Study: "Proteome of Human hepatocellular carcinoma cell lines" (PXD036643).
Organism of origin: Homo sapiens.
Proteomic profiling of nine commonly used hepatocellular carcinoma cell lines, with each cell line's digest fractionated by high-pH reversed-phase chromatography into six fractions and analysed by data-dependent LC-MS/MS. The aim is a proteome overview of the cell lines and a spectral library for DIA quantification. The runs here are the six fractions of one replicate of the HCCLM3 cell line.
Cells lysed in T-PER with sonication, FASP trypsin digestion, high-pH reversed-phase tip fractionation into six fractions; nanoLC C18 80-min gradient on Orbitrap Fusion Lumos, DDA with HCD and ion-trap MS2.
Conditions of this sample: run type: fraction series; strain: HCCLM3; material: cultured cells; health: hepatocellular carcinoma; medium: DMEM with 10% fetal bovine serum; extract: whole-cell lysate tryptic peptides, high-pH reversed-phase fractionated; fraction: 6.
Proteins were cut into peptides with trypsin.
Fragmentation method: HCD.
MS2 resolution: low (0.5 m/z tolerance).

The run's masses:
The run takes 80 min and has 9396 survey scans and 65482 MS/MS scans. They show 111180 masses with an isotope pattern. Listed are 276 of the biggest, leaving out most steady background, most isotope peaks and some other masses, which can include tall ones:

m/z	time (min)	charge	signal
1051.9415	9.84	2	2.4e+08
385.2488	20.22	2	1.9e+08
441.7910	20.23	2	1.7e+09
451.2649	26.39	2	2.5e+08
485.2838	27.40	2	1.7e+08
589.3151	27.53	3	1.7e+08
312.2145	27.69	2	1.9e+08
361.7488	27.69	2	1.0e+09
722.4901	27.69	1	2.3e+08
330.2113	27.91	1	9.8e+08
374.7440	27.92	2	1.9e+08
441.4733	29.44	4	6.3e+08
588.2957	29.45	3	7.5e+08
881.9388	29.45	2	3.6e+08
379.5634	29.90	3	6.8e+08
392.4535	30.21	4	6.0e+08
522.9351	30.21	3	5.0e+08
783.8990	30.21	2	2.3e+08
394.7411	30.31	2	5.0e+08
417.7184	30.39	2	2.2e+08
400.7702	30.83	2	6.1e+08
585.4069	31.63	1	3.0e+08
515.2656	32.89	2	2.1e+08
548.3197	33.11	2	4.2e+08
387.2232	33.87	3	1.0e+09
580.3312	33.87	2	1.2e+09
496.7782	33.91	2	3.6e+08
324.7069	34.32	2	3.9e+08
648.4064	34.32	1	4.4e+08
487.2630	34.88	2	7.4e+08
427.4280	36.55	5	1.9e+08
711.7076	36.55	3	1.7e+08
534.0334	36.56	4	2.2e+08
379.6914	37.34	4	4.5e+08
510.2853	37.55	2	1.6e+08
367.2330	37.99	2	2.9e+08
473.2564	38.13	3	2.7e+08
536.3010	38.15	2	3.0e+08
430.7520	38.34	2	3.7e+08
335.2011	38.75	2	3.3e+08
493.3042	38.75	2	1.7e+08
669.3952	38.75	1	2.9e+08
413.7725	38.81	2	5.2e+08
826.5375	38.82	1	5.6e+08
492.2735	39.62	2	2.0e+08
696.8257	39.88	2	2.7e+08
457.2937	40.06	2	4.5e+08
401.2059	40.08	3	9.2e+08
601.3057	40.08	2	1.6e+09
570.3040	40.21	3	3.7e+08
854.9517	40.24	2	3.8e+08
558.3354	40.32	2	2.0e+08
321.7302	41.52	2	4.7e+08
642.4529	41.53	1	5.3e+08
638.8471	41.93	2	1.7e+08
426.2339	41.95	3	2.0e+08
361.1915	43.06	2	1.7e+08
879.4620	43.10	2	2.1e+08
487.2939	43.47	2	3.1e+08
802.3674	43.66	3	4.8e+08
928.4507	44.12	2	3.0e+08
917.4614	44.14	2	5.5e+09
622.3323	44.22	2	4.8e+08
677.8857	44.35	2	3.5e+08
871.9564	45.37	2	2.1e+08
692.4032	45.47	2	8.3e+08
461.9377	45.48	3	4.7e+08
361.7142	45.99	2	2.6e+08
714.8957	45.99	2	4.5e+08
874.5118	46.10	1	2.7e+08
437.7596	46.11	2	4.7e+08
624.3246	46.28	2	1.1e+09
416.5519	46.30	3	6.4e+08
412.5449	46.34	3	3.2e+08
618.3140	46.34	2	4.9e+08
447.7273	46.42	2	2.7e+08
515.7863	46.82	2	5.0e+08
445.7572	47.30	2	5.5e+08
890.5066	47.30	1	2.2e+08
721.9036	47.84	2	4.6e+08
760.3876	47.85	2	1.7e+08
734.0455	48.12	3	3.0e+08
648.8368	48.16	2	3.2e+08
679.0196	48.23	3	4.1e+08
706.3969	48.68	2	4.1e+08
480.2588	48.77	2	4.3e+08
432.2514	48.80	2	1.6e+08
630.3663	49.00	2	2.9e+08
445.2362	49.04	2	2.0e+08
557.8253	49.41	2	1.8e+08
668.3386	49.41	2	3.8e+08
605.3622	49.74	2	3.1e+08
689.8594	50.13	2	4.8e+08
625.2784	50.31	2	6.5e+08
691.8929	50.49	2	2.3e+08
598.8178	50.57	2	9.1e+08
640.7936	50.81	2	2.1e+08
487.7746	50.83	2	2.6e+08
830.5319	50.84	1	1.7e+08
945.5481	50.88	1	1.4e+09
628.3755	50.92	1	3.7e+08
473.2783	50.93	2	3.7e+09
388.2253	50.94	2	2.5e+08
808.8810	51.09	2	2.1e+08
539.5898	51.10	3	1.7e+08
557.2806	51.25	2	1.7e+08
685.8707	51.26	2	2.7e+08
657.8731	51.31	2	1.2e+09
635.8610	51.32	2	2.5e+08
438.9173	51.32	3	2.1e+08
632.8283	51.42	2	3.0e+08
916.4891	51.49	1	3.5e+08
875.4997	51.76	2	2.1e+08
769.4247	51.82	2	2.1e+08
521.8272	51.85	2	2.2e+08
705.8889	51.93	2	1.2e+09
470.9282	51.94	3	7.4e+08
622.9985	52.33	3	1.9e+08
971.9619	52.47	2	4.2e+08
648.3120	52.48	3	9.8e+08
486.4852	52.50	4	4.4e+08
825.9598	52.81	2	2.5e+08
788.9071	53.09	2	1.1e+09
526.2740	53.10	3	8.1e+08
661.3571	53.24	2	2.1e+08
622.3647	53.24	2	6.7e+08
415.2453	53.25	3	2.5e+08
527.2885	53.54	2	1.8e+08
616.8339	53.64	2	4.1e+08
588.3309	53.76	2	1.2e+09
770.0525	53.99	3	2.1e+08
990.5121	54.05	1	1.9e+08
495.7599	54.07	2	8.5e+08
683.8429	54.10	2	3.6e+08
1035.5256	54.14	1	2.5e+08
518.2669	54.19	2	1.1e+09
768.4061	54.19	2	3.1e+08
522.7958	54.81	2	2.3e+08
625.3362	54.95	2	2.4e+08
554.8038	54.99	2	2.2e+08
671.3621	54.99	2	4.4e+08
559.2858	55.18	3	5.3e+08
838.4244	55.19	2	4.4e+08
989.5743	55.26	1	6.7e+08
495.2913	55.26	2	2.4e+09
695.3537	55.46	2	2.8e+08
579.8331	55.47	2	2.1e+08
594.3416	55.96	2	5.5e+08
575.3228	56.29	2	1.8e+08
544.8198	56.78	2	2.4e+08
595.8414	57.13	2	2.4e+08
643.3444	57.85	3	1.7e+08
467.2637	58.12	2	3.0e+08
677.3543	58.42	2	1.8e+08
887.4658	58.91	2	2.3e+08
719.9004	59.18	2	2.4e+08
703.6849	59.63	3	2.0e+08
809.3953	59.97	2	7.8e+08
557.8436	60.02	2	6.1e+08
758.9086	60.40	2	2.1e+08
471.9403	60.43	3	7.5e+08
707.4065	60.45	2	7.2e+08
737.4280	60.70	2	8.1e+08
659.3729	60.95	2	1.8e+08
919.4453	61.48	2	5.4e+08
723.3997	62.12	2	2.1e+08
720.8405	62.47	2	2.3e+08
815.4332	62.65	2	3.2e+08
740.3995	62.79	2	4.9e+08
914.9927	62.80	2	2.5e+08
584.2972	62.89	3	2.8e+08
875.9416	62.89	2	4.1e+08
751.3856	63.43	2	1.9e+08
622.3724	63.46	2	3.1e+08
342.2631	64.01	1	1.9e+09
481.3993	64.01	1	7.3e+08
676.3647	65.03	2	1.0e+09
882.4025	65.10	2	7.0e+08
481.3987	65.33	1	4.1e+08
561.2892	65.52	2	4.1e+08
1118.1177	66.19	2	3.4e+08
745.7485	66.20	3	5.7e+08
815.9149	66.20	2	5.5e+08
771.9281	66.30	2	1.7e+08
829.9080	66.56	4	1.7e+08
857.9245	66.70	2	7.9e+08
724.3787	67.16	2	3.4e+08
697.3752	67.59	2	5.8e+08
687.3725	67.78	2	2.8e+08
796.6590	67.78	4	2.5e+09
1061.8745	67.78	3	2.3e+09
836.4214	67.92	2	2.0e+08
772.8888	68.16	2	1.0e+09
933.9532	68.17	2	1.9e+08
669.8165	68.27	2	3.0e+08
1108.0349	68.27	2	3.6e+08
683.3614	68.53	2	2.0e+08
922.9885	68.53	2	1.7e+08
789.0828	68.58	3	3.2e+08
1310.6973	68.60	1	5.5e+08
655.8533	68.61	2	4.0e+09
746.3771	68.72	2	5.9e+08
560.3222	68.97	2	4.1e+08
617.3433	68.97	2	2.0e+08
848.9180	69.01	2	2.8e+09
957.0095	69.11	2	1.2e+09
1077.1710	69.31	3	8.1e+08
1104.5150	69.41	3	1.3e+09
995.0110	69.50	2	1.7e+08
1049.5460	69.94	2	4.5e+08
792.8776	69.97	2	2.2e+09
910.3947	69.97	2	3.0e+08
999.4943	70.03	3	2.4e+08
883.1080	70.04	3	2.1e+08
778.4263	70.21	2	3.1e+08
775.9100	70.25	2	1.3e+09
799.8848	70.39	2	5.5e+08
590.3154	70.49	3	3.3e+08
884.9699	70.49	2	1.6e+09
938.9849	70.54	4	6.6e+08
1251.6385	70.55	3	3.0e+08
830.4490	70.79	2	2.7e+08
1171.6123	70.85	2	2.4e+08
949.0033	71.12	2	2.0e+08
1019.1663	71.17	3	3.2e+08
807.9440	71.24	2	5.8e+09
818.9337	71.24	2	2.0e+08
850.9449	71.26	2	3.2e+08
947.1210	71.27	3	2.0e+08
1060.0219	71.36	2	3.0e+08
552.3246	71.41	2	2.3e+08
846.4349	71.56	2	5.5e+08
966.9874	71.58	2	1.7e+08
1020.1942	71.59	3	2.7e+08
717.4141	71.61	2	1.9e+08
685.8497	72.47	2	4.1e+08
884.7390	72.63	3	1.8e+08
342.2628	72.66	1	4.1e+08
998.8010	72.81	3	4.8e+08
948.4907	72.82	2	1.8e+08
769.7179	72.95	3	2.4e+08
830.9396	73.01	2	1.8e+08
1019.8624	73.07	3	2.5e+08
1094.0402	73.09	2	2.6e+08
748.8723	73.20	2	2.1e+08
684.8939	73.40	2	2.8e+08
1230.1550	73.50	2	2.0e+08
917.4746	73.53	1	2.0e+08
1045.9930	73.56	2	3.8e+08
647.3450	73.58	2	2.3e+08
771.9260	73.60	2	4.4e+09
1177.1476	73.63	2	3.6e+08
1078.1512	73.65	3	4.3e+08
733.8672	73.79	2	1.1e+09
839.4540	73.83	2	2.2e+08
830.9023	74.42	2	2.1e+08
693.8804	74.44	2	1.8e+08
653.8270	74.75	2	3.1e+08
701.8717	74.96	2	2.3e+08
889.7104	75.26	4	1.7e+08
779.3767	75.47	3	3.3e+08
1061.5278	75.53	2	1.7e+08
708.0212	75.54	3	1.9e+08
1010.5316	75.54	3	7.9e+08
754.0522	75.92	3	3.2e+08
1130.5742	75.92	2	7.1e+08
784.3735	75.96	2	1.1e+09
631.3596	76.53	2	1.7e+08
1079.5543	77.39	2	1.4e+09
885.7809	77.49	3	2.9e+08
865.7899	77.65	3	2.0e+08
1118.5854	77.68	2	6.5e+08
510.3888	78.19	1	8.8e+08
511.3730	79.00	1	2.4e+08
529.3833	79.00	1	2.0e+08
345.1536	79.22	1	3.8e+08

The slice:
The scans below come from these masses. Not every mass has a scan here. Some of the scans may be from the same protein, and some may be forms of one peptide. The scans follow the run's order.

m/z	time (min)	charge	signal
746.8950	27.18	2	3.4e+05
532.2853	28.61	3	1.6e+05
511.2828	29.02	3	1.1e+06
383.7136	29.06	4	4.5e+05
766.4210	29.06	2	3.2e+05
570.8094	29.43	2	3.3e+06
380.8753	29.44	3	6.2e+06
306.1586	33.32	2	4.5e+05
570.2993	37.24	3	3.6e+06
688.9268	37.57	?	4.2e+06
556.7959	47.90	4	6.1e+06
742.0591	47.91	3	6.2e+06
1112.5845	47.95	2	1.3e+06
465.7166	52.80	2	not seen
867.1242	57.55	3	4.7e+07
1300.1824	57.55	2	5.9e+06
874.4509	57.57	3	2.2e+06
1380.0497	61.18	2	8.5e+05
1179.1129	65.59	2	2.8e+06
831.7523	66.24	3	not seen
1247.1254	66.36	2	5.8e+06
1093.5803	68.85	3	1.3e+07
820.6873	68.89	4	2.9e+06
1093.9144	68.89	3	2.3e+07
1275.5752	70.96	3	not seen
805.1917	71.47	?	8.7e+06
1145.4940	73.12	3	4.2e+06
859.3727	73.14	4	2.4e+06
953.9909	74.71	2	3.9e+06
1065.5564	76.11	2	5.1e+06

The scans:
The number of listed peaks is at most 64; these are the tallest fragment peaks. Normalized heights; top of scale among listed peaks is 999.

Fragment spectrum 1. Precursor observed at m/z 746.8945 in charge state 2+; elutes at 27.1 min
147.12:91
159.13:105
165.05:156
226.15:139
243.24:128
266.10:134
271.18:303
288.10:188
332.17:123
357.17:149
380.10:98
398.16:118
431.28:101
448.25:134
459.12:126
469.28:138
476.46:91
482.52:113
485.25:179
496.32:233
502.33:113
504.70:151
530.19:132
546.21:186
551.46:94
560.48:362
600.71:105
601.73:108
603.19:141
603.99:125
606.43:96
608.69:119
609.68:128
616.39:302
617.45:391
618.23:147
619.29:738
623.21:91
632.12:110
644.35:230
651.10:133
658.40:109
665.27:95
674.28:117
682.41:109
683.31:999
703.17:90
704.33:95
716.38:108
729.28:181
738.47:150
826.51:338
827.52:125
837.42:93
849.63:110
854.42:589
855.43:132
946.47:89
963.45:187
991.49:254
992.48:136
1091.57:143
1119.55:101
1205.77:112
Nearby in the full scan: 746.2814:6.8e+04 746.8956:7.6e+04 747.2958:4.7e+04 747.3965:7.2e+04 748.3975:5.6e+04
Fragment annotation: 147.12 y1; 502.33 y4; 849.63 y7; 1205.77 y10; 288.10 b2; 644.35 b5; 854.42 b7; 991.49 b8; 1119.55 b9; 560.48 b9++; 617.45 b10++; 271.18 b2-NH3; 837.42 b7-NH3; 616.39 a5; 357.17 a3 or y3-NH3; 485.25 a4 or y4-NH3; 496.32 b4-NH3 or b8++; 963.45 y8-NH3 or a8; 1091.57 y9-NH3 or a9; 855.43 b7 13C; 992.48 b8 13C
Best hit: MRPQMPIHQNLK
Estimated probability: 98%
Competing matches: none found

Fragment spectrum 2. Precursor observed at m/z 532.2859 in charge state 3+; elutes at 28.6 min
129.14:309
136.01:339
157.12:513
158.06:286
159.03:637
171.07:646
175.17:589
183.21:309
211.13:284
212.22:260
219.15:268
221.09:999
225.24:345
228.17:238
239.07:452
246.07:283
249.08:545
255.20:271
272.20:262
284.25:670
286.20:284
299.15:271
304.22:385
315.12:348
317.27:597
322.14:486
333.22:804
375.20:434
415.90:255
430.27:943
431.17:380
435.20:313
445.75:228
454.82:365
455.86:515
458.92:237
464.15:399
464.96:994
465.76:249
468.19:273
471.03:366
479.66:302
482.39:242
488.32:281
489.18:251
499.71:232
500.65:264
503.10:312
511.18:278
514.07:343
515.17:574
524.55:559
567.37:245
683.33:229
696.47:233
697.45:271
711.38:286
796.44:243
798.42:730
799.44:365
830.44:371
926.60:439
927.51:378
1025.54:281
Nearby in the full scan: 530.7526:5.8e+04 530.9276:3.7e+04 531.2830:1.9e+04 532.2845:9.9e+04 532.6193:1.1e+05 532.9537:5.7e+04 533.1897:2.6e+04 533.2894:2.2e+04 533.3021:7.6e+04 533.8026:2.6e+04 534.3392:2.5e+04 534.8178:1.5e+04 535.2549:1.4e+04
Fragment annotation: 175.17 y1; 246.07 y2; 317.27 y3; 430.27 y4; 567.37 y5; 711.38 y7; 798.42 y8; 926.60 y9; 464.15 y9++; 1025.54 y10; 322.14 b3; 515.17 b10++; 228.17 y2-H2O; 299.15 y3-H2O; 304.22 b3-H2O; 157.12 a2 or y1-H2O; 471.03 y13+++ or b9++; 431.17 y4 13C; 799.44 y8 13C
Best hit: AIHTFVQSGSHLAAR
Estimated probability: 99%
Competing matches: none found

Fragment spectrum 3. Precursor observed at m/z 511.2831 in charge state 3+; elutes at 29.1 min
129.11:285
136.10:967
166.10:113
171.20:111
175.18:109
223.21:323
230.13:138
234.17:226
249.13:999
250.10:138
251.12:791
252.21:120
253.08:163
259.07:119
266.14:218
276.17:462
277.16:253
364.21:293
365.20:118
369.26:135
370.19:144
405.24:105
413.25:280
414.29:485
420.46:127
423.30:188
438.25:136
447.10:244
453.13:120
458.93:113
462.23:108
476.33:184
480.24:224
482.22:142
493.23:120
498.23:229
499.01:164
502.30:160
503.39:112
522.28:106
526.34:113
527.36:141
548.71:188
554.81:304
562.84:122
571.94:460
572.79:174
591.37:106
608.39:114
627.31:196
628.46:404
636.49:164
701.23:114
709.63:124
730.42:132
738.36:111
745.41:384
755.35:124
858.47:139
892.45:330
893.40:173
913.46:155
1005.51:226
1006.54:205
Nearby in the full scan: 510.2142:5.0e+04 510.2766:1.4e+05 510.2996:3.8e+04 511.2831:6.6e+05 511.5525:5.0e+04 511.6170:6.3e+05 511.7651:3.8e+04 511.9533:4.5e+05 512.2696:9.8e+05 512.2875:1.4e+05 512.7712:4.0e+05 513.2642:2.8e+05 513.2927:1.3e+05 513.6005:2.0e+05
Fragment annotation: 276.17 y2; 413.25 y3; 526.34 y4; 627.31 y5; 755.35 y6; 892.45 y7; 1005.51 y8; 571.94 y9++; 628.46 y10++; 527.36 b4; 738.36 y6-NH3; 249.13 a2; 136.10 immonium Y; 893.40 y7 13C
Best hit: LYLHLHQTLHKE
Estimated probability: 99%
Competing matches: none found

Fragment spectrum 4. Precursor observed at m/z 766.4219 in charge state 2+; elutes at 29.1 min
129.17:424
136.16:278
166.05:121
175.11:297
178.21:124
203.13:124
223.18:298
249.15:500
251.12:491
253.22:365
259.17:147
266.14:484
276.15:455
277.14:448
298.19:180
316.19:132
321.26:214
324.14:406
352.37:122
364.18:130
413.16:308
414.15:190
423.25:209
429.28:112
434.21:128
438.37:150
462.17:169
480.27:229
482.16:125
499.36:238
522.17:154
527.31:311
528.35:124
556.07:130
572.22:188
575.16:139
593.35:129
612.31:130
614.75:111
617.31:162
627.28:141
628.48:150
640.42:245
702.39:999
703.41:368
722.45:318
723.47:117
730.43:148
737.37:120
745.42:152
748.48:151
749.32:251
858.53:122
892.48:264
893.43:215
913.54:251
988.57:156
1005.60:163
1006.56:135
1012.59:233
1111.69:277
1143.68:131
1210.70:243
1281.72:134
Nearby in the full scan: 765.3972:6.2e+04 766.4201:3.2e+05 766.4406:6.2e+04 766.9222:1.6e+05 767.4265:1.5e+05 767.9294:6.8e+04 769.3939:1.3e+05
Same neutral mass as scan 3, at another charge and at about the same time. Recurring here: that scan's b4, y2, y3, y5, y7, y8 and y10++.
Fragment annotation: 276.15 y2; 413.16 y3; 627.28 y5; 892.48 y7; 1005.60 y8; 628.48 y10++; 527.31 b4; 640.42 b5; 737.37 y6-H2O; 249.15 a2; 499.36 a4; 612.31 a5; 259.17 b2-H2O or y2-NH3; 988.57 b8-H2O or y8-NH3; 136.16 immonium Y; 528.35 b4 13C
Best hit: LYLHLHQTLHKE
Estimated probability: 99%
Competing matches: none found

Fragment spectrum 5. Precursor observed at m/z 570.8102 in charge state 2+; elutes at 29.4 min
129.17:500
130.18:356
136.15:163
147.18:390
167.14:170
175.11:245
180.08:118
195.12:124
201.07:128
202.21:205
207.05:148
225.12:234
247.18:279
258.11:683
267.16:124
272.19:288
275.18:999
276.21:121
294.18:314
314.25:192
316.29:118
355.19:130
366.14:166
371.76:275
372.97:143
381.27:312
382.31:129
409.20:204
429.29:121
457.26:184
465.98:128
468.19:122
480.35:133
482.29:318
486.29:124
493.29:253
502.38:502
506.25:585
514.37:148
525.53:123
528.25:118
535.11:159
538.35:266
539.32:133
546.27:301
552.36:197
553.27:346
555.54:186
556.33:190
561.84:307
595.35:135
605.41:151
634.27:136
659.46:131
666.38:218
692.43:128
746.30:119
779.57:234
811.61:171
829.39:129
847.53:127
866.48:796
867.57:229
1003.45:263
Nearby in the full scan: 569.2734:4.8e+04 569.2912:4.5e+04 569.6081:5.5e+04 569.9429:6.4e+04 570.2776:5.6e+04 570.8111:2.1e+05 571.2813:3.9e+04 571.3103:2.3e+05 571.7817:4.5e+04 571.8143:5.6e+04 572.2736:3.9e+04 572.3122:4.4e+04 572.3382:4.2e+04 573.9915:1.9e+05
Fragment annotation: 147.18 y1; 294.18 y2; 381.27 y3; 482.29 y4; 595.35 y5; 666.38 y6; 779.57 y7; 866.48 y8; 1003.45 y9; 502.38 y9++; 275.18 b2; 546.27 b5; 659.46 b6; 847.53 b8; 129.17 y1-H2O; 457.26 b4-H2O; 528.25 b5-H2O; 829.39 b8-H2O; 247.18 a2; 561.84 p-H2O++; 867.57 y8 13C
Best hit: HHSLALTSFK
Estimated probability: 99%
Competing matches: none found

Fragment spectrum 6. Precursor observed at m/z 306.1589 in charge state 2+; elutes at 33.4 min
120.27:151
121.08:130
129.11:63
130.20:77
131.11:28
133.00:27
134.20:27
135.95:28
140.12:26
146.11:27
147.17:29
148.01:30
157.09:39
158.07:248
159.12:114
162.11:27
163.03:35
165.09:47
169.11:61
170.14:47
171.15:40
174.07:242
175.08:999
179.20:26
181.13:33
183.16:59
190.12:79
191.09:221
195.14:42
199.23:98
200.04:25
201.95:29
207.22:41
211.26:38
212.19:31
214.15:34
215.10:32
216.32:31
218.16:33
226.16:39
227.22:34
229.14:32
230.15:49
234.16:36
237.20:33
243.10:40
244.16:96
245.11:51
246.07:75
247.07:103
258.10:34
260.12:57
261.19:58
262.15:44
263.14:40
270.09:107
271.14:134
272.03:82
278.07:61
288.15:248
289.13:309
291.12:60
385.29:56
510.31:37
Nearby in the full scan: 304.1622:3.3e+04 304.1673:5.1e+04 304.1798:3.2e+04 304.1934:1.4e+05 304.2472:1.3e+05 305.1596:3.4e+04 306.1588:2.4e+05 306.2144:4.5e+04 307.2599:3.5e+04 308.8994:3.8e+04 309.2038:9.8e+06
Fragment annotation: none made
Best hit: unassigned

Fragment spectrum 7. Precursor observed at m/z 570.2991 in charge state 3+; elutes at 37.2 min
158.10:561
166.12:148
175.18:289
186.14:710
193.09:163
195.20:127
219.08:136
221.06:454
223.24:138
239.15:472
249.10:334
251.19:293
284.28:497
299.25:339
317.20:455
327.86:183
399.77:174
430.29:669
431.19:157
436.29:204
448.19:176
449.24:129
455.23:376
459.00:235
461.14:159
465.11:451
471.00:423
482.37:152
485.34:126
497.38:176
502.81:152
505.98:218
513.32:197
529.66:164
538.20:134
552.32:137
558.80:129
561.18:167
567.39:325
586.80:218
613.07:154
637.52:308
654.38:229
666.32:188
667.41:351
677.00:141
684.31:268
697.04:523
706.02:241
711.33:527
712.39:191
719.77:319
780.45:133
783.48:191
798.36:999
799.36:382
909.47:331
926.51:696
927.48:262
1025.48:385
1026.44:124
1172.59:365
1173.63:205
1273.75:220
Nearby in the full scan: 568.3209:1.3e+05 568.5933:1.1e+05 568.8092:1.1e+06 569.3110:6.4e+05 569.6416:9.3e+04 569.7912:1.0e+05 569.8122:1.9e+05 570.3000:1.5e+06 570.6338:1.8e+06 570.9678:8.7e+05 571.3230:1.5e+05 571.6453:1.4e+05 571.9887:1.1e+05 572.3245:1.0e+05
Relative to scan 2, this peptide measures about 114.04 Da heavier. Recurring here: scan 2's y1, y3, y4, y5, y7, y9 and y10. Shifted by that mass: that scan's b3 to 436.29 (b4 here).
Fragment annotation: 175.18 y1; 317.20 y3; 430.29 y4; 567.39 y5; 284.28 y5++; 654.38 y6; 327.86 y6++; 711.33 y7; 399.77 y8++; 926.51 y9; 1025.48 y10; 513.32 y10++; 1172.59 y11; 586.80 y11++; 1273.75 y12; 637.52 y12++; 706.02 y13++; 471.00 y13+++; 186.14 b2; 299.25 b3; 436.29 b4; 684.31 b6; 783.48 b7; 697.04 b13++; 780.45 y8-H2O; 666.32 b6-H2O; 158.10 a2; 798.36 y8 or y15++; 431.19 y4 13C; 712.39 y7 13C; 927.48 y9 13C; 1026.44 y10 13C; 1173.63 y11 13C
Best hit: NAIHTFVQSGSHLAAR
Estimated probability: 99%
Competing matches: none found

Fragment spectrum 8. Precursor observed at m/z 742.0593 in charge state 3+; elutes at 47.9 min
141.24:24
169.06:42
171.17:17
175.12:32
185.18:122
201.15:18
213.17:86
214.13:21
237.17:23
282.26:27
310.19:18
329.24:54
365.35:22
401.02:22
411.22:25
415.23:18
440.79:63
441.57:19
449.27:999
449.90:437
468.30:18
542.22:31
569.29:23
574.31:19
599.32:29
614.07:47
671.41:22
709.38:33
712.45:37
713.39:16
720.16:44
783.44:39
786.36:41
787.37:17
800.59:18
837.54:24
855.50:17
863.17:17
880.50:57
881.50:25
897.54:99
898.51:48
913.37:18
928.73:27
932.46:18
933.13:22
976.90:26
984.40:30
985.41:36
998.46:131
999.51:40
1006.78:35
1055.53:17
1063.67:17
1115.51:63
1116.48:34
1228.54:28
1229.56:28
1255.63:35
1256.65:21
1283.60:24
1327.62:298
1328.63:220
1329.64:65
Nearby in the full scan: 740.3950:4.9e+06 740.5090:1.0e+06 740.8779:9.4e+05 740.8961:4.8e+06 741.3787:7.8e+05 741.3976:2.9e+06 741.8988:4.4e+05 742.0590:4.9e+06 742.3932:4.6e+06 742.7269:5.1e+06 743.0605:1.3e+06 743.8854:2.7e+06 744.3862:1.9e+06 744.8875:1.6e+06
Fragment annotation: 175.12 y1; 329.24 y3; 365.35 y6++; 897.54 y8; 449.27 y8++; 614.07 y11++; 720.16 y13++; 1006.78 y18++; 213.17 b2; 415.23 b4; 786.36 b7; 998.46 b9; 1327.62 b12; 599.32 y5-NH3; 712.45 y6-NH3; 783.44 y7-NH3; 880.50 y8-NH3; 185.18 a2; 713.39 y6-NH3 13C; 787.37 b7 13C; 881.50 y8-NH3 13C; 898.51 y8 13C; 999.51 b9 13C; 1328.63 b12 13C
Best hit: VLMATNRPDTLDPALMRPGR
Estimated probability: 99%
Competing matches: none found

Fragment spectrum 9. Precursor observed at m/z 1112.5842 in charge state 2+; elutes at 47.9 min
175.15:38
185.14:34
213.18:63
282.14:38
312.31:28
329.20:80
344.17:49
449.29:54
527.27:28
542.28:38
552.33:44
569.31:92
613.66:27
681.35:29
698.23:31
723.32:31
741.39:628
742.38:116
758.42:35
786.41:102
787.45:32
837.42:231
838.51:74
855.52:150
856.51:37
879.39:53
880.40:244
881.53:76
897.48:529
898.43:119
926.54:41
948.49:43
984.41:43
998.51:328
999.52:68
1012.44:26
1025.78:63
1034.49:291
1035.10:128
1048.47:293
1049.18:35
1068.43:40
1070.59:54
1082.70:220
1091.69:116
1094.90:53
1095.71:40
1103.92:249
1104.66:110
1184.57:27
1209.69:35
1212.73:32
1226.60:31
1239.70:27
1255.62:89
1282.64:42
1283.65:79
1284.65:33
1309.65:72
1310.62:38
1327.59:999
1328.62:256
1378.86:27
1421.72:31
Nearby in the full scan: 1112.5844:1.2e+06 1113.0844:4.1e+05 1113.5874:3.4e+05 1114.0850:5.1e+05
Same neutral mass as scan 8, at another charge and at about the same time. The peaks in common include that scan's b2, b7, b9, b12, y1, y3 and y8.
Fragment annotation: 175.15 y1; 329.20 y3; 897.48 y8; 1012.44 y9; 1226.60 y11; 213.18 b2; 344.17 b3; 786.41 b7; 998.51 b9; 1212.73 b11; 1327.59 b12; 879.39 y8-H2O; 880.40 y8-NH3; 1209.69 y11-NH3; 1421.72 y13-NH3; 1309.65 b12-H2O; 185.14 a2; 758.42 a7; 855.52 a8; 787.45 b7 13C; 881.53 y8-NH3 13C; 898.43 y8 13C; 999.52 b9 13C; 1328.62 b12 13C
Best hit: VLMATNRPDTLDPALMRPGR
Estimated probability: 90%
Competing matches: none found

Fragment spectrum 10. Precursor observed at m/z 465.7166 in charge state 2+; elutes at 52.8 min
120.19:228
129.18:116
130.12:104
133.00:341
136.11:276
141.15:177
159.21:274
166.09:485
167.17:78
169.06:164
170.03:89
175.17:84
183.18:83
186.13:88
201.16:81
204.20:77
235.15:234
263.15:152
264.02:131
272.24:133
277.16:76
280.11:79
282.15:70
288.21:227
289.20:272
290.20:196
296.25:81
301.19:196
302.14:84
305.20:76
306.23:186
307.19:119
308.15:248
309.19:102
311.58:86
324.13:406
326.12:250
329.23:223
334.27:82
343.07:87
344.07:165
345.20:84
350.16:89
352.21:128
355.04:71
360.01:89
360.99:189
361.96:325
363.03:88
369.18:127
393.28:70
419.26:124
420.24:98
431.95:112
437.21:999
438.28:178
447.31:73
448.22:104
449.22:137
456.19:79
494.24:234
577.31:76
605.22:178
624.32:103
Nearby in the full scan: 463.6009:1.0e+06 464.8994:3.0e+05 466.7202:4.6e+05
Fragment annotation: 166.09 y1; 326.12 y2; 494.24 y4; 437.21 b3; 605.22 b5; 308.15 y2-H2O; 282.15 b2-H2O; 419.26 b3-H2O; 272.24 a2; 577.31 a5; 120.19 immonium F; 159.21 immonium W; 438.28 b3 13C
Best hit: LWHPAC[+57.0215]F
Estimated probability: 80%
Competing matches: none found

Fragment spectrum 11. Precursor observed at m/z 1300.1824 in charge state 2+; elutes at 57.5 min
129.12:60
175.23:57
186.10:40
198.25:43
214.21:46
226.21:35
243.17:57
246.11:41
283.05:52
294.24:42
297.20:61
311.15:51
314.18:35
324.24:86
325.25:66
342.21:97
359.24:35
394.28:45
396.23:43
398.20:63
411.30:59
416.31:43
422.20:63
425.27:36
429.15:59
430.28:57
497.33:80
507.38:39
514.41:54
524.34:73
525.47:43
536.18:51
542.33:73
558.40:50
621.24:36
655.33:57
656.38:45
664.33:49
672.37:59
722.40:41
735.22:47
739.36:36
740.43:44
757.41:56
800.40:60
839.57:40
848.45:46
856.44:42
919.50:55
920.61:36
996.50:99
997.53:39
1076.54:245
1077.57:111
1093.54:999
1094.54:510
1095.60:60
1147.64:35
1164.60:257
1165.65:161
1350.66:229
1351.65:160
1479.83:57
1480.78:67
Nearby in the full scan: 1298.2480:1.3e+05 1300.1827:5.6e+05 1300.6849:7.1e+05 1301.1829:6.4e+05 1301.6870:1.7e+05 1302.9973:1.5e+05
Fragment annotation: 246.11 y2; 359.24 y3; 430.28 y4; 558.40 y5; 672.37 y6; 800.40 y7; 996.50 y9; 1093.54 y10; 1164.60 y11; 1350.66 y12; 1479.83 y13; 243.17 b2; 342.21 b3; 429.15 b4; 542.33 b5; 757.41 b7; 856.44 b8; 655.33 y6-NH3; 1076.54 y10-NH3; 1147.64 y11-NH3; 226.21 b2-NH3; 324.24 b3-H2O; 411.30 b4-H2O; 524.34 b5-H2O; 739.36 b7-H2O; 314.18 a3; 514.41 a5; 997.53 y9 13C; 1077.57 y10-NH3 13C; 1094.54 y10 13C; 1165.65 y11 13C; 1351.65 y12 13C
Best hit: KNVSINTVTYEWAPPVQNQALAR
Estimated probability: 99%
Competing matches: none found

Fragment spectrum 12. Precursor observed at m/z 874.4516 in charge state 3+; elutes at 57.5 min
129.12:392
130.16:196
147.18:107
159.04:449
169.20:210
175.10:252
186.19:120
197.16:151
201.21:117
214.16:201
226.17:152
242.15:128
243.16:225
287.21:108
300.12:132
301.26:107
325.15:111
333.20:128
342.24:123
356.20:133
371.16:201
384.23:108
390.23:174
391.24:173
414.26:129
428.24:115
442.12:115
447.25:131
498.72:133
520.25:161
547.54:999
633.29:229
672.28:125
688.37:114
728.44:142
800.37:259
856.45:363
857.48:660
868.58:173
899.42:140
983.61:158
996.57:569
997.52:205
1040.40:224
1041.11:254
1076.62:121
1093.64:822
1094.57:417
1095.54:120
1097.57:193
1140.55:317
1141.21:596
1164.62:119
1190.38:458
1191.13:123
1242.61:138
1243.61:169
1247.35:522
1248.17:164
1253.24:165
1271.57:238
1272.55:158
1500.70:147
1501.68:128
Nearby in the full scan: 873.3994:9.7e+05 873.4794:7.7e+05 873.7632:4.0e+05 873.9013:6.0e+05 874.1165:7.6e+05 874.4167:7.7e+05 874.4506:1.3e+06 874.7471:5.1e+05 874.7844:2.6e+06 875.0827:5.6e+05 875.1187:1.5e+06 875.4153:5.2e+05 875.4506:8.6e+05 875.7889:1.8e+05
Compared with scan 11, the neutral mass is about 21.98 Da heavier. Recurring here: scan 11's b2, b3, b8, y6, y7, y9, y10 and y11.
Fragment annotation: 175.10 y1; 672.28 y6; 800.37 y7; 899.42 y8; 996.57 y9; 498.72 y9++; 1093.64 y10; 547.54 y10++; 1164.62 y11; 983.61 y17++; 1040.40 y18++; 1140.55 y20++; 1190.38 y21++; 1247.35 y22++; 243.16 b2; 342.24 b3; 856.45 b8; 1271.57 b11; 1076.62 y10-NH3; 226.17 b2-NH3; 325.15 b3-NH3; 868.58 p-H2O+++; 159.04 immonium W; 997.52 y9 13C; 1094.57 y10 13C; 1272.55 b11 13C
Best hit: KNVSINTVTYEWAPPVQNQALAR + a sodium ion in place of a proton (+21.982 Da) (site open)
Estimated probability: 90%
Competing matches: none found

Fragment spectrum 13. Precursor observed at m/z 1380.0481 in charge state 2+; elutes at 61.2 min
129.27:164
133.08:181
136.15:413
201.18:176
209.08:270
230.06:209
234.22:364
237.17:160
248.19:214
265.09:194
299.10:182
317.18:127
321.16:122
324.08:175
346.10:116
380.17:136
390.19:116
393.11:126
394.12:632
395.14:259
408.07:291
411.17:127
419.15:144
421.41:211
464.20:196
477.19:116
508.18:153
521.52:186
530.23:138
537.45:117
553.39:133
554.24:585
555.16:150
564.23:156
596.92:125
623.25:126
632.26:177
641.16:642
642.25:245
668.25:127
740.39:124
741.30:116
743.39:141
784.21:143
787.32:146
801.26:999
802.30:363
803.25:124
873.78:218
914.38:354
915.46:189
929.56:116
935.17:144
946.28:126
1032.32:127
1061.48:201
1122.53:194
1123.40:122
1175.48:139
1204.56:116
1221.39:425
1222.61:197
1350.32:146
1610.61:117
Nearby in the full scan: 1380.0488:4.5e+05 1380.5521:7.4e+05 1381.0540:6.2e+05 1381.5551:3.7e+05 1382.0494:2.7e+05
Fragment annotation: 234.22 y2; 394.12 y3; 554.24 y4; 641.16 y5; 801.26 y6; 914.38 y7; 1061.48 y8; 1350.32 y10; 873.78 y14++; 201.18 b2; 740.39 b6; 623.25 y5-H2O; 784.21 y6-NH3; 346.10 b3-H2O; 1204.56 b10-NH3; 1122.53 a9; 1221.39 y9 or b10; 136.15 immonium Y; 555.16 y4 13C; 642.25 y5 13C; 802.30 y6 13C; 915.46 y7 13C
Best hit: VTYN[+0.9840]NFSWHASTEC[+57.0215]FLC[+57.0215]SC[+57.0215]C[+57.0215]SK
Estimated probability: 65%
Competing matches: VTYNN[+0.9840]FSWHASTEC[+57.0215]FLC[+57.0215]SC[+57.0215]C[+57.0215]SK (30%)
The doubt is over which residue is modified.

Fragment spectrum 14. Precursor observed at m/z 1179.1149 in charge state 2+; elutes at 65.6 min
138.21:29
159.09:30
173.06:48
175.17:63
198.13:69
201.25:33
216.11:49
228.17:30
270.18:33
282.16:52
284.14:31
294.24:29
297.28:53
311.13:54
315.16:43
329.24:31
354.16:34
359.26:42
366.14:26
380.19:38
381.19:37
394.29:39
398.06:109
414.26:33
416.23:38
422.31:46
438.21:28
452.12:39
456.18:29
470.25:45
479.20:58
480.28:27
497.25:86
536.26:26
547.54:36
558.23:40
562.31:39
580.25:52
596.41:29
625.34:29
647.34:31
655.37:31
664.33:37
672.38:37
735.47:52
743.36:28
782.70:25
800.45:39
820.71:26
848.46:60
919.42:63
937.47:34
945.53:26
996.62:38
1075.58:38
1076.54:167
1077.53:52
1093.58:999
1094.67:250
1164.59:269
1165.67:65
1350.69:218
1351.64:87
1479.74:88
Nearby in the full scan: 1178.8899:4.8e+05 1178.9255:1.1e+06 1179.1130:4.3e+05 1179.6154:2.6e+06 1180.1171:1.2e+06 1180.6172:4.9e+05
Relative to scan 11, the neutral mass is about 242.13 Da lighter. The peaks in common include that scan's y5, y6, y7, y9, y10, y11, y12 and y13.
Fragment annotation: 175.17 y1; 359.26 y3; 558.23 y5; 672.38 y6; 800.45 y7; 996.62 y9; 1093.58 y10; 1164.59 y11; 1350.69 y12; 1479.74 y13; 414.26 b4; 228.17 y2-H2O; 655.37 y6-NH3; 1075.58 y10-H2O; 1076.54 y10-NH3; 282.16 b3-H2O; 497.25 b5-H2O; 596.41 b6-H2O; 1077.53 y10-NH3 13C; 1094.67 y10 13C; 1165.67 y11 13C; 1351.64 y12 13C
Best hit: VSINTVTYEWAPPVQNQALAR
Estimated probability: 99%
Competing matches: none found

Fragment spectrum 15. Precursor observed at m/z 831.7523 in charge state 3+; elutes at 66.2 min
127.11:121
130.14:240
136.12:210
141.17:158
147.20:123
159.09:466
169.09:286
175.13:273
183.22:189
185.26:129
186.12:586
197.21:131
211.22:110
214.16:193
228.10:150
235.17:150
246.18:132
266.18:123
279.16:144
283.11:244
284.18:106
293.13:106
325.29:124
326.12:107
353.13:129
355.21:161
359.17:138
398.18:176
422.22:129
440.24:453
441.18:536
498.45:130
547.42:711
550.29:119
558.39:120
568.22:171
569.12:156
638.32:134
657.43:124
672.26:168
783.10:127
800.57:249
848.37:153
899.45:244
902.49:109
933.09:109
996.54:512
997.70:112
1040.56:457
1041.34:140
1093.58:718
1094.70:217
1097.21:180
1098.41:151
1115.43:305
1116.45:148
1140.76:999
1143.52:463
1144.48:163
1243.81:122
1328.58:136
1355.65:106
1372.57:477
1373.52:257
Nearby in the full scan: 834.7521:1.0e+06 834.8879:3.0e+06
Compared with scan 12, the neutral mass is about 128.10 Da lighter. Shared peaks include that scan's y6, y7, y8, y9, y10, y10++, y18++ and y20++. Shifted by that mass: that scan's b3 to 214.16 (b2 here), b11 to 1143.52 (b10 here).
Fragment annotation: 175.13 y1; 246.18 y2; 359.17 y3; 558.39 y5; 672.26 y6; 800.57 y7; 899.45 y8; 996.54 y9; 1093.58 y10; 547.42 y10++; 933.09 y16++; 1040.56 y18++; 1097.21 y19++; 1140.76 y20++; 214.16 b2; 1143.52 b10; 228.10 y2-H2O; 283.11 b3-H2O; 902.49 b16-H2O++; 186.12 a2; 1115.43 b20-H2O++ or a10; 136.12 immonium Y; 159.09 immonium W; 997.70 y9 13C; 1094.70 y10 13C; 1144.48 b10 13C
Best hit: NVSINTVTYEWAPPVQNQALAR, carrying a sodium ion in place of a proton (+21.982 Da) at an undetermined site
Estimated probability: 90%
Competing matches: none found

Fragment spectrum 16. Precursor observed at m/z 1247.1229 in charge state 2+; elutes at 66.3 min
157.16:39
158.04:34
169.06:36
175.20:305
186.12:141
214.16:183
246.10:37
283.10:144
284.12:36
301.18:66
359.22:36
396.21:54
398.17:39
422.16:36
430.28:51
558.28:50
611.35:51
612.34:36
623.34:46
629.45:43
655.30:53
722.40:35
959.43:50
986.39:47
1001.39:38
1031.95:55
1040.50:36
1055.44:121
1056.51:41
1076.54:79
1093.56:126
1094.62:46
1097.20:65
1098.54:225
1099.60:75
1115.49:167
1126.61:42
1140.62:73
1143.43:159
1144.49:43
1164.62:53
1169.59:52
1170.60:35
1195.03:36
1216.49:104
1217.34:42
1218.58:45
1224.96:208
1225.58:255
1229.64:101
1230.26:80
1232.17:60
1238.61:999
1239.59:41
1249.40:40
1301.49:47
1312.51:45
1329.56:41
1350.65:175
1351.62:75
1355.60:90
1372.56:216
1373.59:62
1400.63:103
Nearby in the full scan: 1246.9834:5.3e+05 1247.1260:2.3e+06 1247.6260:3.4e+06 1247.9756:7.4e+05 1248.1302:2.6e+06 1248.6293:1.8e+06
Same neutral mass as scan 15, in a different charge state and at about the same time. Recurring here: that scan's y1, y2, y3, y5, y10, y18++, y19++ and y20++.
Fragment annotation: 175.20 y1; 246.10 y2; 359.22 y3; 430.28 y4; 558.28 y5; 1093.56 y10; 1164.62 y11; 1350.65 y12; 1040.50 y18++; 1097.20 y19++; 1140.62 y20++; 214.16 b2; 301.18 b3; 629.45 b6; 1143.43 b10; 1329.56 b11; 1400.63 b12; 157.16 y1-H2O; 655.30 y6-NH3; 1076.54 y10-NH3; 283.10 b3-H2O; 396.21 b4-H2O; 611.35 b6-H2O; 1126.61 b10-NH3; 1312.51 b11-NH3; 186.12 a2; 1115.49 a10; 1372.56 a12; 1238.61 p-H2O++; 1094.62 y10 13C; 1144.49 b10 13C; 1351.62 y12 13C
Best hit: NVSINTVTYEWAPPVQNQALAR, carrying a sodium ion in place of a proton (+21.982 Da) at an undetermined site
Estimated probability: 90%
Competing matches: none found

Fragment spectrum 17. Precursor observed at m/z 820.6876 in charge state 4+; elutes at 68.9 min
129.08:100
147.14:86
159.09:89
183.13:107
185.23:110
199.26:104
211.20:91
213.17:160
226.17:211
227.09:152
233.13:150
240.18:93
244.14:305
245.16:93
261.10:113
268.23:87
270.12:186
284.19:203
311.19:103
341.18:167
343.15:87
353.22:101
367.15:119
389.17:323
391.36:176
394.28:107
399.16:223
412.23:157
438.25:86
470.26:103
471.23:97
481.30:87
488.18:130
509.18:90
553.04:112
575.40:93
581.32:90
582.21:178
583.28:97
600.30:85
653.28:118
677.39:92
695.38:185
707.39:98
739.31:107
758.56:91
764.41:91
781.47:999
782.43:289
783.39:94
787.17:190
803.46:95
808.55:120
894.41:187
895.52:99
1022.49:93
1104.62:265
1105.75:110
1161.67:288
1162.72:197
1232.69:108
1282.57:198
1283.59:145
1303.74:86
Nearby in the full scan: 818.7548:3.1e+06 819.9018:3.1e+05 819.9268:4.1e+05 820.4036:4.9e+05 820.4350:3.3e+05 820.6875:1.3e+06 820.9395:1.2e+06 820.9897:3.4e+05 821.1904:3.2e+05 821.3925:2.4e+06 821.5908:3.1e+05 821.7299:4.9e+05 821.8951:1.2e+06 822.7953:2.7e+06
Fragment annotation: 147.14 y1; 781.47 y7; 391.36 y7++; 894.41 y8; 1104.62 y10; 553.04 y10++; 1161.67 y11; 581.32 y11++; 1232.69 y12; 1303.74 y13; 758.56 y15++; 787.17 y16++; 1022.49 y33+++; 343.15 b4; 600.30 b7; 129.08 y1-H2O; 764.41 y7-NH3; 438.25 b5-H2O; 582.21 b7-H2O; 695.38 b8-H2O; 808.55 b9-H2O; 782.43 y7 13C; 895.52 y8 13C; 1105.75 y10 13C; 1162.72 y11 13C
Best hit: LTAGLGSLIPEGDAGPDAAGPDAAGPLLPGRPQVK isolated at M+1
Estimated probability: 40%
Competing matches: none found

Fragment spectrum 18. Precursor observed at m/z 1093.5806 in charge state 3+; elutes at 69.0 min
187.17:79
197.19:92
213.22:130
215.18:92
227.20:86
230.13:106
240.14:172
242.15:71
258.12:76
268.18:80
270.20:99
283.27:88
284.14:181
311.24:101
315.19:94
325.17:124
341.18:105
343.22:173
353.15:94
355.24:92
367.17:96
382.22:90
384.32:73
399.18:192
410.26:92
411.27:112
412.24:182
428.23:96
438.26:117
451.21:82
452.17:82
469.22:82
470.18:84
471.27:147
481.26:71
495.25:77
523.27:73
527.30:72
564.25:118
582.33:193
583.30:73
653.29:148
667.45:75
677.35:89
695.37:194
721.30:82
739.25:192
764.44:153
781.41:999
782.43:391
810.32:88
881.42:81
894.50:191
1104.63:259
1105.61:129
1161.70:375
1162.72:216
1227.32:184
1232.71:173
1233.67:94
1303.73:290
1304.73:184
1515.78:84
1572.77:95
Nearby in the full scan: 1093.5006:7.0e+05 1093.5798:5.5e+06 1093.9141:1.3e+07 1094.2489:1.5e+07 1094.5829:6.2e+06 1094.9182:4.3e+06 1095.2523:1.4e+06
Fragment annotation: 471.27 y4; 781.41 y7; 894.50 y8; 1104.63 y10; 1161.70 y11; 1232.71 y12; 1303.73 y13; 1515.78 y15; 1572.77 y16; 1227.32 y26++; 215.18 b2; 343.22 b4; 527.30 b11++; 667.45 y6-NH3; 764.44 y7-NH3; 197.19 b2-H2O; 268.18 b3-H2O; 325.17 b4-H2O; 438.26 b5-H2O; 495.25 b6-H2O; 582.33 b7-H2O; 695.37 b8-H2O; 187.17 a2; 258.12 a3; 315.19 a4; 428.23 a5; 583.30 b7-H2O 13C; 782.43 y7 13C; 1105.61 y10 13C; 1162.72 y11 13C; 1233.67 y12 13C; 1304.73 y13 13C
Best hit: LTAGLGSLIPEGDAGPDAAGPDAAGPLLPGRPQVK
Estimated probability: 90%
Competing matches: none found

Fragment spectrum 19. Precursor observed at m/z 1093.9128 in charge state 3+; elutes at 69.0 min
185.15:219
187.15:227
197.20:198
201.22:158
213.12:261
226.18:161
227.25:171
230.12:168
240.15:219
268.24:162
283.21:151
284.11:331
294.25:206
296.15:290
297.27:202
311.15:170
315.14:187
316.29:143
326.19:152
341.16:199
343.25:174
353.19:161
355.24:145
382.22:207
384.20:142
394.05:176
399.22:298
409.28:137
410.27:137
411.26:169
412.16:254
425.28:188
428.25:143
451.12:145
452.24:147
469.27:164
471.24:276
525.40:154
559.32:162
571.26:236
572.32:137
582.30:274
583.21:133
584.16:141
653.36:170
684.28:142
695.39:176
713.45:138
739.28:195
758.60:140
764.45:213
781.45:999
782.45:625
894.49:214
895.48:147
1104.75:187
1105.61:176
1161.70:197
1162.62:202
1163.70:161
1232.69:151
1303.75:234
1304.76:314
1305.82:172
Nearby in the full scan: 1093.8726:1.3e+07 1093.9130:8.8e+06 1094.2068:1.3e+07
Fragment annotation: 471.24 y4; 684.28 y6; 781.45 y7; 894.49 y8; 1104.75 y10; 1161.70 y11; 1232.69 y12; 1303.75 y13; 758.60 y15++; 343.25 b4; 713.45 b8; 764.45 y7-NH3; 582.30 b7-H2O; 695.39 b8-H2O; 187.15 a2; 315.14 a4; 428.25 a5; 583.21 b7-H2O 13C; 782.45 y7 13C; 895.48 y8 13C
Best hit: LTAGLGSLIPEGDAGPDAAGPDAAGPLLPGRPQVK isolated at M+1
Estimated probability: 40%
Competing matches: none found

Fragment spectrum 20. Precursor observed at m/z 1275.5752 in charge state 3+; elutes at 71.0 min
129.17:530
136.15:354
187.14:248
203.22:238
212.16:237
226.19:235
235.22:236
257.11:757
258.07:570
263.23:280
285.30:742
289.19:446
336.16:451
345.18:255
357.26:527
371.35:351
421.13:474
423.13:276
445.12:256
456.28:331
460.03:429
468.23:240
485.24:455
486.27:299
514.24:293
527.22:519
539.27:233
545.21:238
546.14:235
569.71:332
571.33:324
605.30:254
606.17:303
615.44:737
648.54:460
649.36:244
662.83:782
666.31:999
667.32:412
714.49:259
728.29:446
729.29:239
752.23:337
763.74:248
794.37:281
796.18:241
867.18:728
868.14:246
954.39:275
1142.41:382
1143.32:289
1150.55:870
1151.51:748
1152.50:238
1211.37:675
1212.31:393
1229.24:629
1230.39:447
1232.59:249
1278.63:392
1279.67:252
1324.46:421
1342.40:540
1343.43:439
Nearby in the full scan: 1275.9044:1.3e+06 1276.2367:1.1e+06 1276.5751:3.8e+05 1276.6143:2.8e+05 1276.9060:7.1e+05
Fragment annotation: 285.30 y4++; 666.31 y5; 794.37 y6; 954.39 y7; 527.22 y8++; 1150.55 y9; 1278.63 y10; 445.12 b3; 605.30 b4; 752.23 b5; 867.18 b6; 514.24 b7++; 1142.41 b8; 1229.24 b9; 615.44 b9++; 728.29 b11++; 763.74 b12++; 1211.37 b9-H2O; 1324.46 b10-H2O; 257.11 a2; 1342.40 b10 or y23++; 136.15 immonium Y; 667.32 y5 13C; 868.14 b6 13C; 1143.32 b8 13C; 1151.51 y9 13C; 1212.31 b9-H2O 13C; 1230.39 b9 13C; 1279.67 y10 13C
Best hit: HFC[+57.0215]C[+57.0215]FDC[+57.0215]DSILAGEIYVMVNDKPVC[+57.0215]KPC[+57.0215]YVK
Estimated probability: 99%
Competing matches: none found

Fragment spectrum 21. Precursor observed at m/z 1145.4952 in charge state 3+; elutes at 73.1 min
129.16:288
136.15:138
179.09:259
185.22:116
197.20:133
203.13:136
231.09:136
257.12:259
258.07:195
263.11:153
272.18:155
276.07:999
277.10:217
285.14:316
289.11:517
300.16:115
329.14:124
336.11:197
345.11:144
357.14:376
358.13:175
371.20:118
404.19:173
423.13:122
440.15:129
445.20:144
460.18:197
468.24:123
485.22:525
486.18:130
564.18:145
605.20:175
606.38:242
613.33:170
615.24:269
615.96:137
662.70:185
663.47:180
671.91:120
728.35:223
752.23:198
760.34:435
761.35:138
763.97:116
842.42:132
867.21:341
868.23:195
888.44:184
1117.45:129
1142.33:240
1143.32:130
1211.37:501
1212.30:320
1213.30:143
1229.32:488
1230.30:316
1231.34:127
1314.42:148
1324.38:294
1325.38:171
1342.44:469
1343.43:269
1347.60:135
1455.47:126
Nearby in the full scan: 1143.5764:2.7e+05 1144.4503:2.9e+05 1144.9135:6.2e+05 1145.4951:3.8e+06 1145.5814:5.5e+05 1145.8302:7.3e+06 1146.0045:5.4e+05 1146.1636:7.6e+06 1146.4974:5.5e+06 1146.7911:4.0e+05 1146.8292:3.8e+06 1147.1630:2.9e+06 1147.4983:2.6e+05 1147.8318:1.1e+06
Against scan 20, this peptide measures about 390.24 Da lighter. The peaks in common include scan 20's b4, b5, b6, b8, b9, b9++, b11++ and b12++. Shifted by that mass: scan 20's y5 to 276.07 (y2 here), y6 to 404.19 (y3 here), y7 to 564.18 (y4 here), y9 to 760.34 (y6 here), y10 to 888.44 (y7 here).
Fragment annotation: 179.09 y1; 276.07 y2; 404.19 y3; 564.18 y4; 760.34 y6; 888.44 y7; 1117.45 y9; 1347.60 y11; 285.14 b2; 445.20 b3; 605.20 b4; 752.23 b5; 867.21 b6; 1142.33 b8; 1229.32 b9; 615.24 b9++; 1342.44 b10; 671.91 b10++; 1455.47 b11; 728.35 b11++; 763.97 b12++; 1211.37 b9-H2O; 1324.38 b10-H2O; 257.12 a2; 1314.42 a10; 136.15 immonium Y; 761.35 y6 13C; 868.23 b6 13C; 1143.32 b8 13C; 1212.30 b9-H2O 13C; 1230.30 b9 13C; 1325.38 b10-H2O 13C; 1343.43 b10 13C
Best hit: HFC[+57.0215]C[+57.0215]FDC[+57.0215]DSILAGEIYVMVNDKPVC[+57.0215]KPC[+57.0215]
Estimated probability: 99%
Competing matches: none found

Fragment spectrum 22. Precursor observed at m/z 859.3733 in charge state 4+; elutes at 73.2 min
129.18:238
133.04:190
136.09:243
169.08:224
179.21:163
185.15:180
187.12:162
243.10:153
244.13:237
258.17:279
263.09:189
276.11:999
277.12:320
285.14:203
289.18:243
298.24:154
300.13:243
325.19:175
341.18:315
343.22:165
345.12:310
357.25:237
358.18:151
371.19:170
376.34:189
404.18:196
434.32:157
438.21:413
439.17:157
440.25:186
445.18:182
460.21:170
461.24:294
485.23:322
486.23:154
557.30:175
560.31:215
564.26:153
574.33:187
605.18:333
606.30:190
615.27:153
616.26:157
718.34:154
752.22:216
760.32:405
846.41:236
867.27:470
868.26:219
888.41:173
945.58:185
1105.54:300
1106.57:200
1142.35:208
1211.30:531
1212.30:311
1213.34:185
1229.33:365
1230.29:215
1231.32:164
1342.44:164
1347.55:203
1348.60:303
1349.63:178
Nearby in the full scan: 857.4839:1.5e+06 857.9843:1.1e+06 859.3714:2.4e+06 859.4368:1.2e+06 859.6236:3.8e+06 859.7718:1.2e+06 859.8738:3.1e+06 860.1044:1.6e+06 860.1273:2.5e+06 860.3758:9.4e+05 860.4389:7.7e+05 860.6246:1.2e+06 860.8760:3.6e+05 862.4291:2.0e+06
The same neutral mass as scan 21, in a different charge state and at about the same time. The peaks in common include scan 21's b9++, b10, y2, y3, y4, y6, y7 and y11.
Fragment annotation: 276.11 y2; 404.18 y3; 564.26 y4; 760.32 y6; 888.41 y7; 1347.55 y11; 285.14 b2; 445.18 b3; 605.18 b4; 752.22 b5; 867.27 b6; 434.32 b6++; 1142.35 b8; 1229.33 b9; 615.27 b9++; 1342.44 b10; 258.17 y2-H2O; 1211.30 b9-H2O; 136.09 immonium Y; 868.26 b6 13C; 1212.30 b9-H2O 13C; 1230.29 b9 13C
Best hit: HFC[+57.0215]C[+57.0215]FDC[+57.0215]DSILAGEIYVMVNDKPVC[+57.0215]KPC[+57.0215]
Estimated probability: 99%
Competing matches: none found

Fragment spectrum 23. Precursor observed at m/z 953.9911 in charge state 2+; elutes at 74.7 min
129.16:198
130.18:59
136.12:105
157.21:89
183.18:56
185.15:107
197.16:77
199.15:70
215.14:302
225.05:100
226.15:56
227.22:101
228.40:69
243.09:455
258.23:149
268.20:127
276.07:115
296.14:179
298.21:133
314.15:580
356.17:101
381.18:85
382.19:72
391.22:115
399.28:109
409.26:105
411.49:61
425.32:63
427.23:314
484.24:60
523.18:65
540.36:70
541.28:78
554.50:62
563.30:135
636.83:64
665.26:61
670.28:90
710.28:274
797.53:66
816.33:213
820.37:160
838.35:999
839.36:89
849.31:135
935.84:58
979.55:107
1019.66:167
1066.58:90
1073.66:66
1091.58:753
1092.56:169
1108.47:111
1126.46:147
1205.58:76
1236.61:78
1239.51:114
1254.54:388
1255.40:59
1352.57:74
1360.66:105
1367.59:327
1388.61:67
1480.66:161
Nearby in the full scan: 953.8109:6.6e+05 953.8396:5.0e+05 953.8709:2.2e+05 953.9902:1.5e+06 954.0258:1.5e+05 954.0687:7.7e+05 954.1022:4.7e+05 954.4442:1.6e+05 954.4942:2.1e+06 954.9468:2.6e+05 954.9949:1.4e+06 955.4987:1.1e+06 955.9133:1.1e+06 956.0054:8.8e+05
Fragment annotation: 276.07 y2; 391.22 y3; 670.28 y5; 838.35 y7; 1066.58 y9; 1254.54 y11; 1367.59 y12; 1480.66 y13; 797.53 y14++; 243.09 b2; 314.15 b3; 427.23 b4; 540.36 b5; 710.28 b7; 1388.61 b13; 816.33 b15++; 129.16 y1-H2O; 820.37 y7-H2O; 1236.61 y11-H2O; 225.05 b2-H2O; 296.14 b3-H2O; 409.26 b4-H2O; 215.14 a2; 399.28 a4; 1360.66 a13; 839.36 y7 13C; 1255.40 y11 13C
Best hit: ELAILLGMLDPAEKDEK and a sodium ion in place of a proton (+21.982 Da), position not fixed by the fragments
Estimated probability: 90%
Competing matches: none found

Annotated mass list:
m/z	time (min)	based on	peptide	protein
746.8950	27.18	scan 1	MRPQMPIHQNLK	MTMR1
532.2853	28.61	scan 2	AIHTFVQSGSHLAAR	CAT
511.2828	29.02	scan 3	LYLHLHQTLHKE	AIDA
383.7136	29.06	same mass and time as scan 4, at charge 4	LYLHLHQTLHKE	AIDA
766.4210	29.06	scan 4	LYLHLHQTLHKE	AIDA
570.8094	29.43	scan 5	HHSLALTSFK	TSEN34
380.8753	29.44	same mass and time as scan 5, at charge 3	HHSLALTSFK	TSEN34
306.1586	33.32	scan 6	not assigned	-
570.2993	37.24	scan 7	NAIHTFVQSGSHLAAR	CAT
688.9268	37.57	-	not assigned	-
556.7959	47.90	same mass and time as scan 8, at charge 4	VLMATNRPDTLDPALMRPGR	PSMC2
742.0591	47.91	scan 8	VLMATNRPDTLDPALMRPGR	PSMC2
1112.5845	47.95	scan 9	VLMATNRPDTLDPALMRPGR	PSMC2
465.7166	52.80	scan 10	LWHPAC[+57.0215]F (uncertain)	TES, if the peptide is right
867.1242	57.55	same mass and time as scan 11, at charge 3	KNVSINTVTYEWAPPVQNQALAR	TES
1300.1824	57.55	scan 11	KNVSINTVTYEWAPPVQNQALAR	TES
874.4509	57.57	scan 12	KNVSINTVTYEWAPPVQNQALAR, carrying a sodium ion in place of a proton (+21.982 Da) at an undetermined site	TES
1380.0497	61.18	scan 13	VTYN[+0.9840]NFSWHASTEC[+57.0215]FLC[+57.0215]SC[+57.0215]C[+57.0215]SK (site uncertain)	TES
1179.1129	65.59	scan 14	VSINTVTYEWAPPVQNQALAR	TES
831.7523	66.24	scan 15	NVSINTVTYEWAPPVQNQALAR with a sodium ion in place of a proton (+21.982 Da) (unlocalised)	TES
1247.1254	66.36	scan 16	NVSINTVTYEWAPPVQNQALAR plus a sodium ion in place of a proton (+21.982 Da), site not determined	TES
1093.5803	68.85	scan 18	LTAGLGSLIPEGDAGPDAAGPDAAGPLLPGRPQVK	CPD
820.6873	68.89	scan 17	LTAGLGSLIPEGDAGPDAAGPDAAGPLLPGRPQVK isolated at M+1 (only a guess)	CPD, if the peptide is right
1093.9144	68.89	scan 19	LTAGLGSLIPEGDAGPDAAGPDAAGPLLPGRPQVK isolated at M+1 (only a guess)	CPD, if the peptide is right
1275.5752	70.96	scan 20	HFC[+57.0215]C[+57.0215]FDC[+57.0215]DSILAGEIYVMVNDKPVC[+57.0215]KPC[+57.0215]YVK	TES
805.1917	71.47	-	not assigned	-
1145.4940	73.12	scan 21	HFC[+57.0215]C[+57.0215]FDC[+57.0215]DSILAGEIYVMVNDKPVC[+57.0215]KPC[+57.0215]	TES
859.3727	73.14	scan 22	HFC[+57.0215]C[+57.0215]FDC[+57.0215]DSILAGEIYVMVNDKPVC[+57.0215]KPC[+57.0215]	TES
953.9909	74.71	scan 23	ELAILLGMLDPAEKDEK and a sodium ion in place of a proton (+21.982 Da), position not fixed by the fragments	PRDX6
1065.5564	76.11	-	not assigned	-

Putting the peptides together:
- Scans 2 and 7: 2 peptides of Catalase (CAT, P04040). These scans cover residues 507-522 of its 527 residues.
- Scans 11, 12, 13, 14, 15, 16, 20, 21 and 22: 6 peptides of Testin (TES, Q9UGI8). These scans cover residues 102-124, 325-355 and 375-396 of its 421 residues. Scan 10 may belong here too.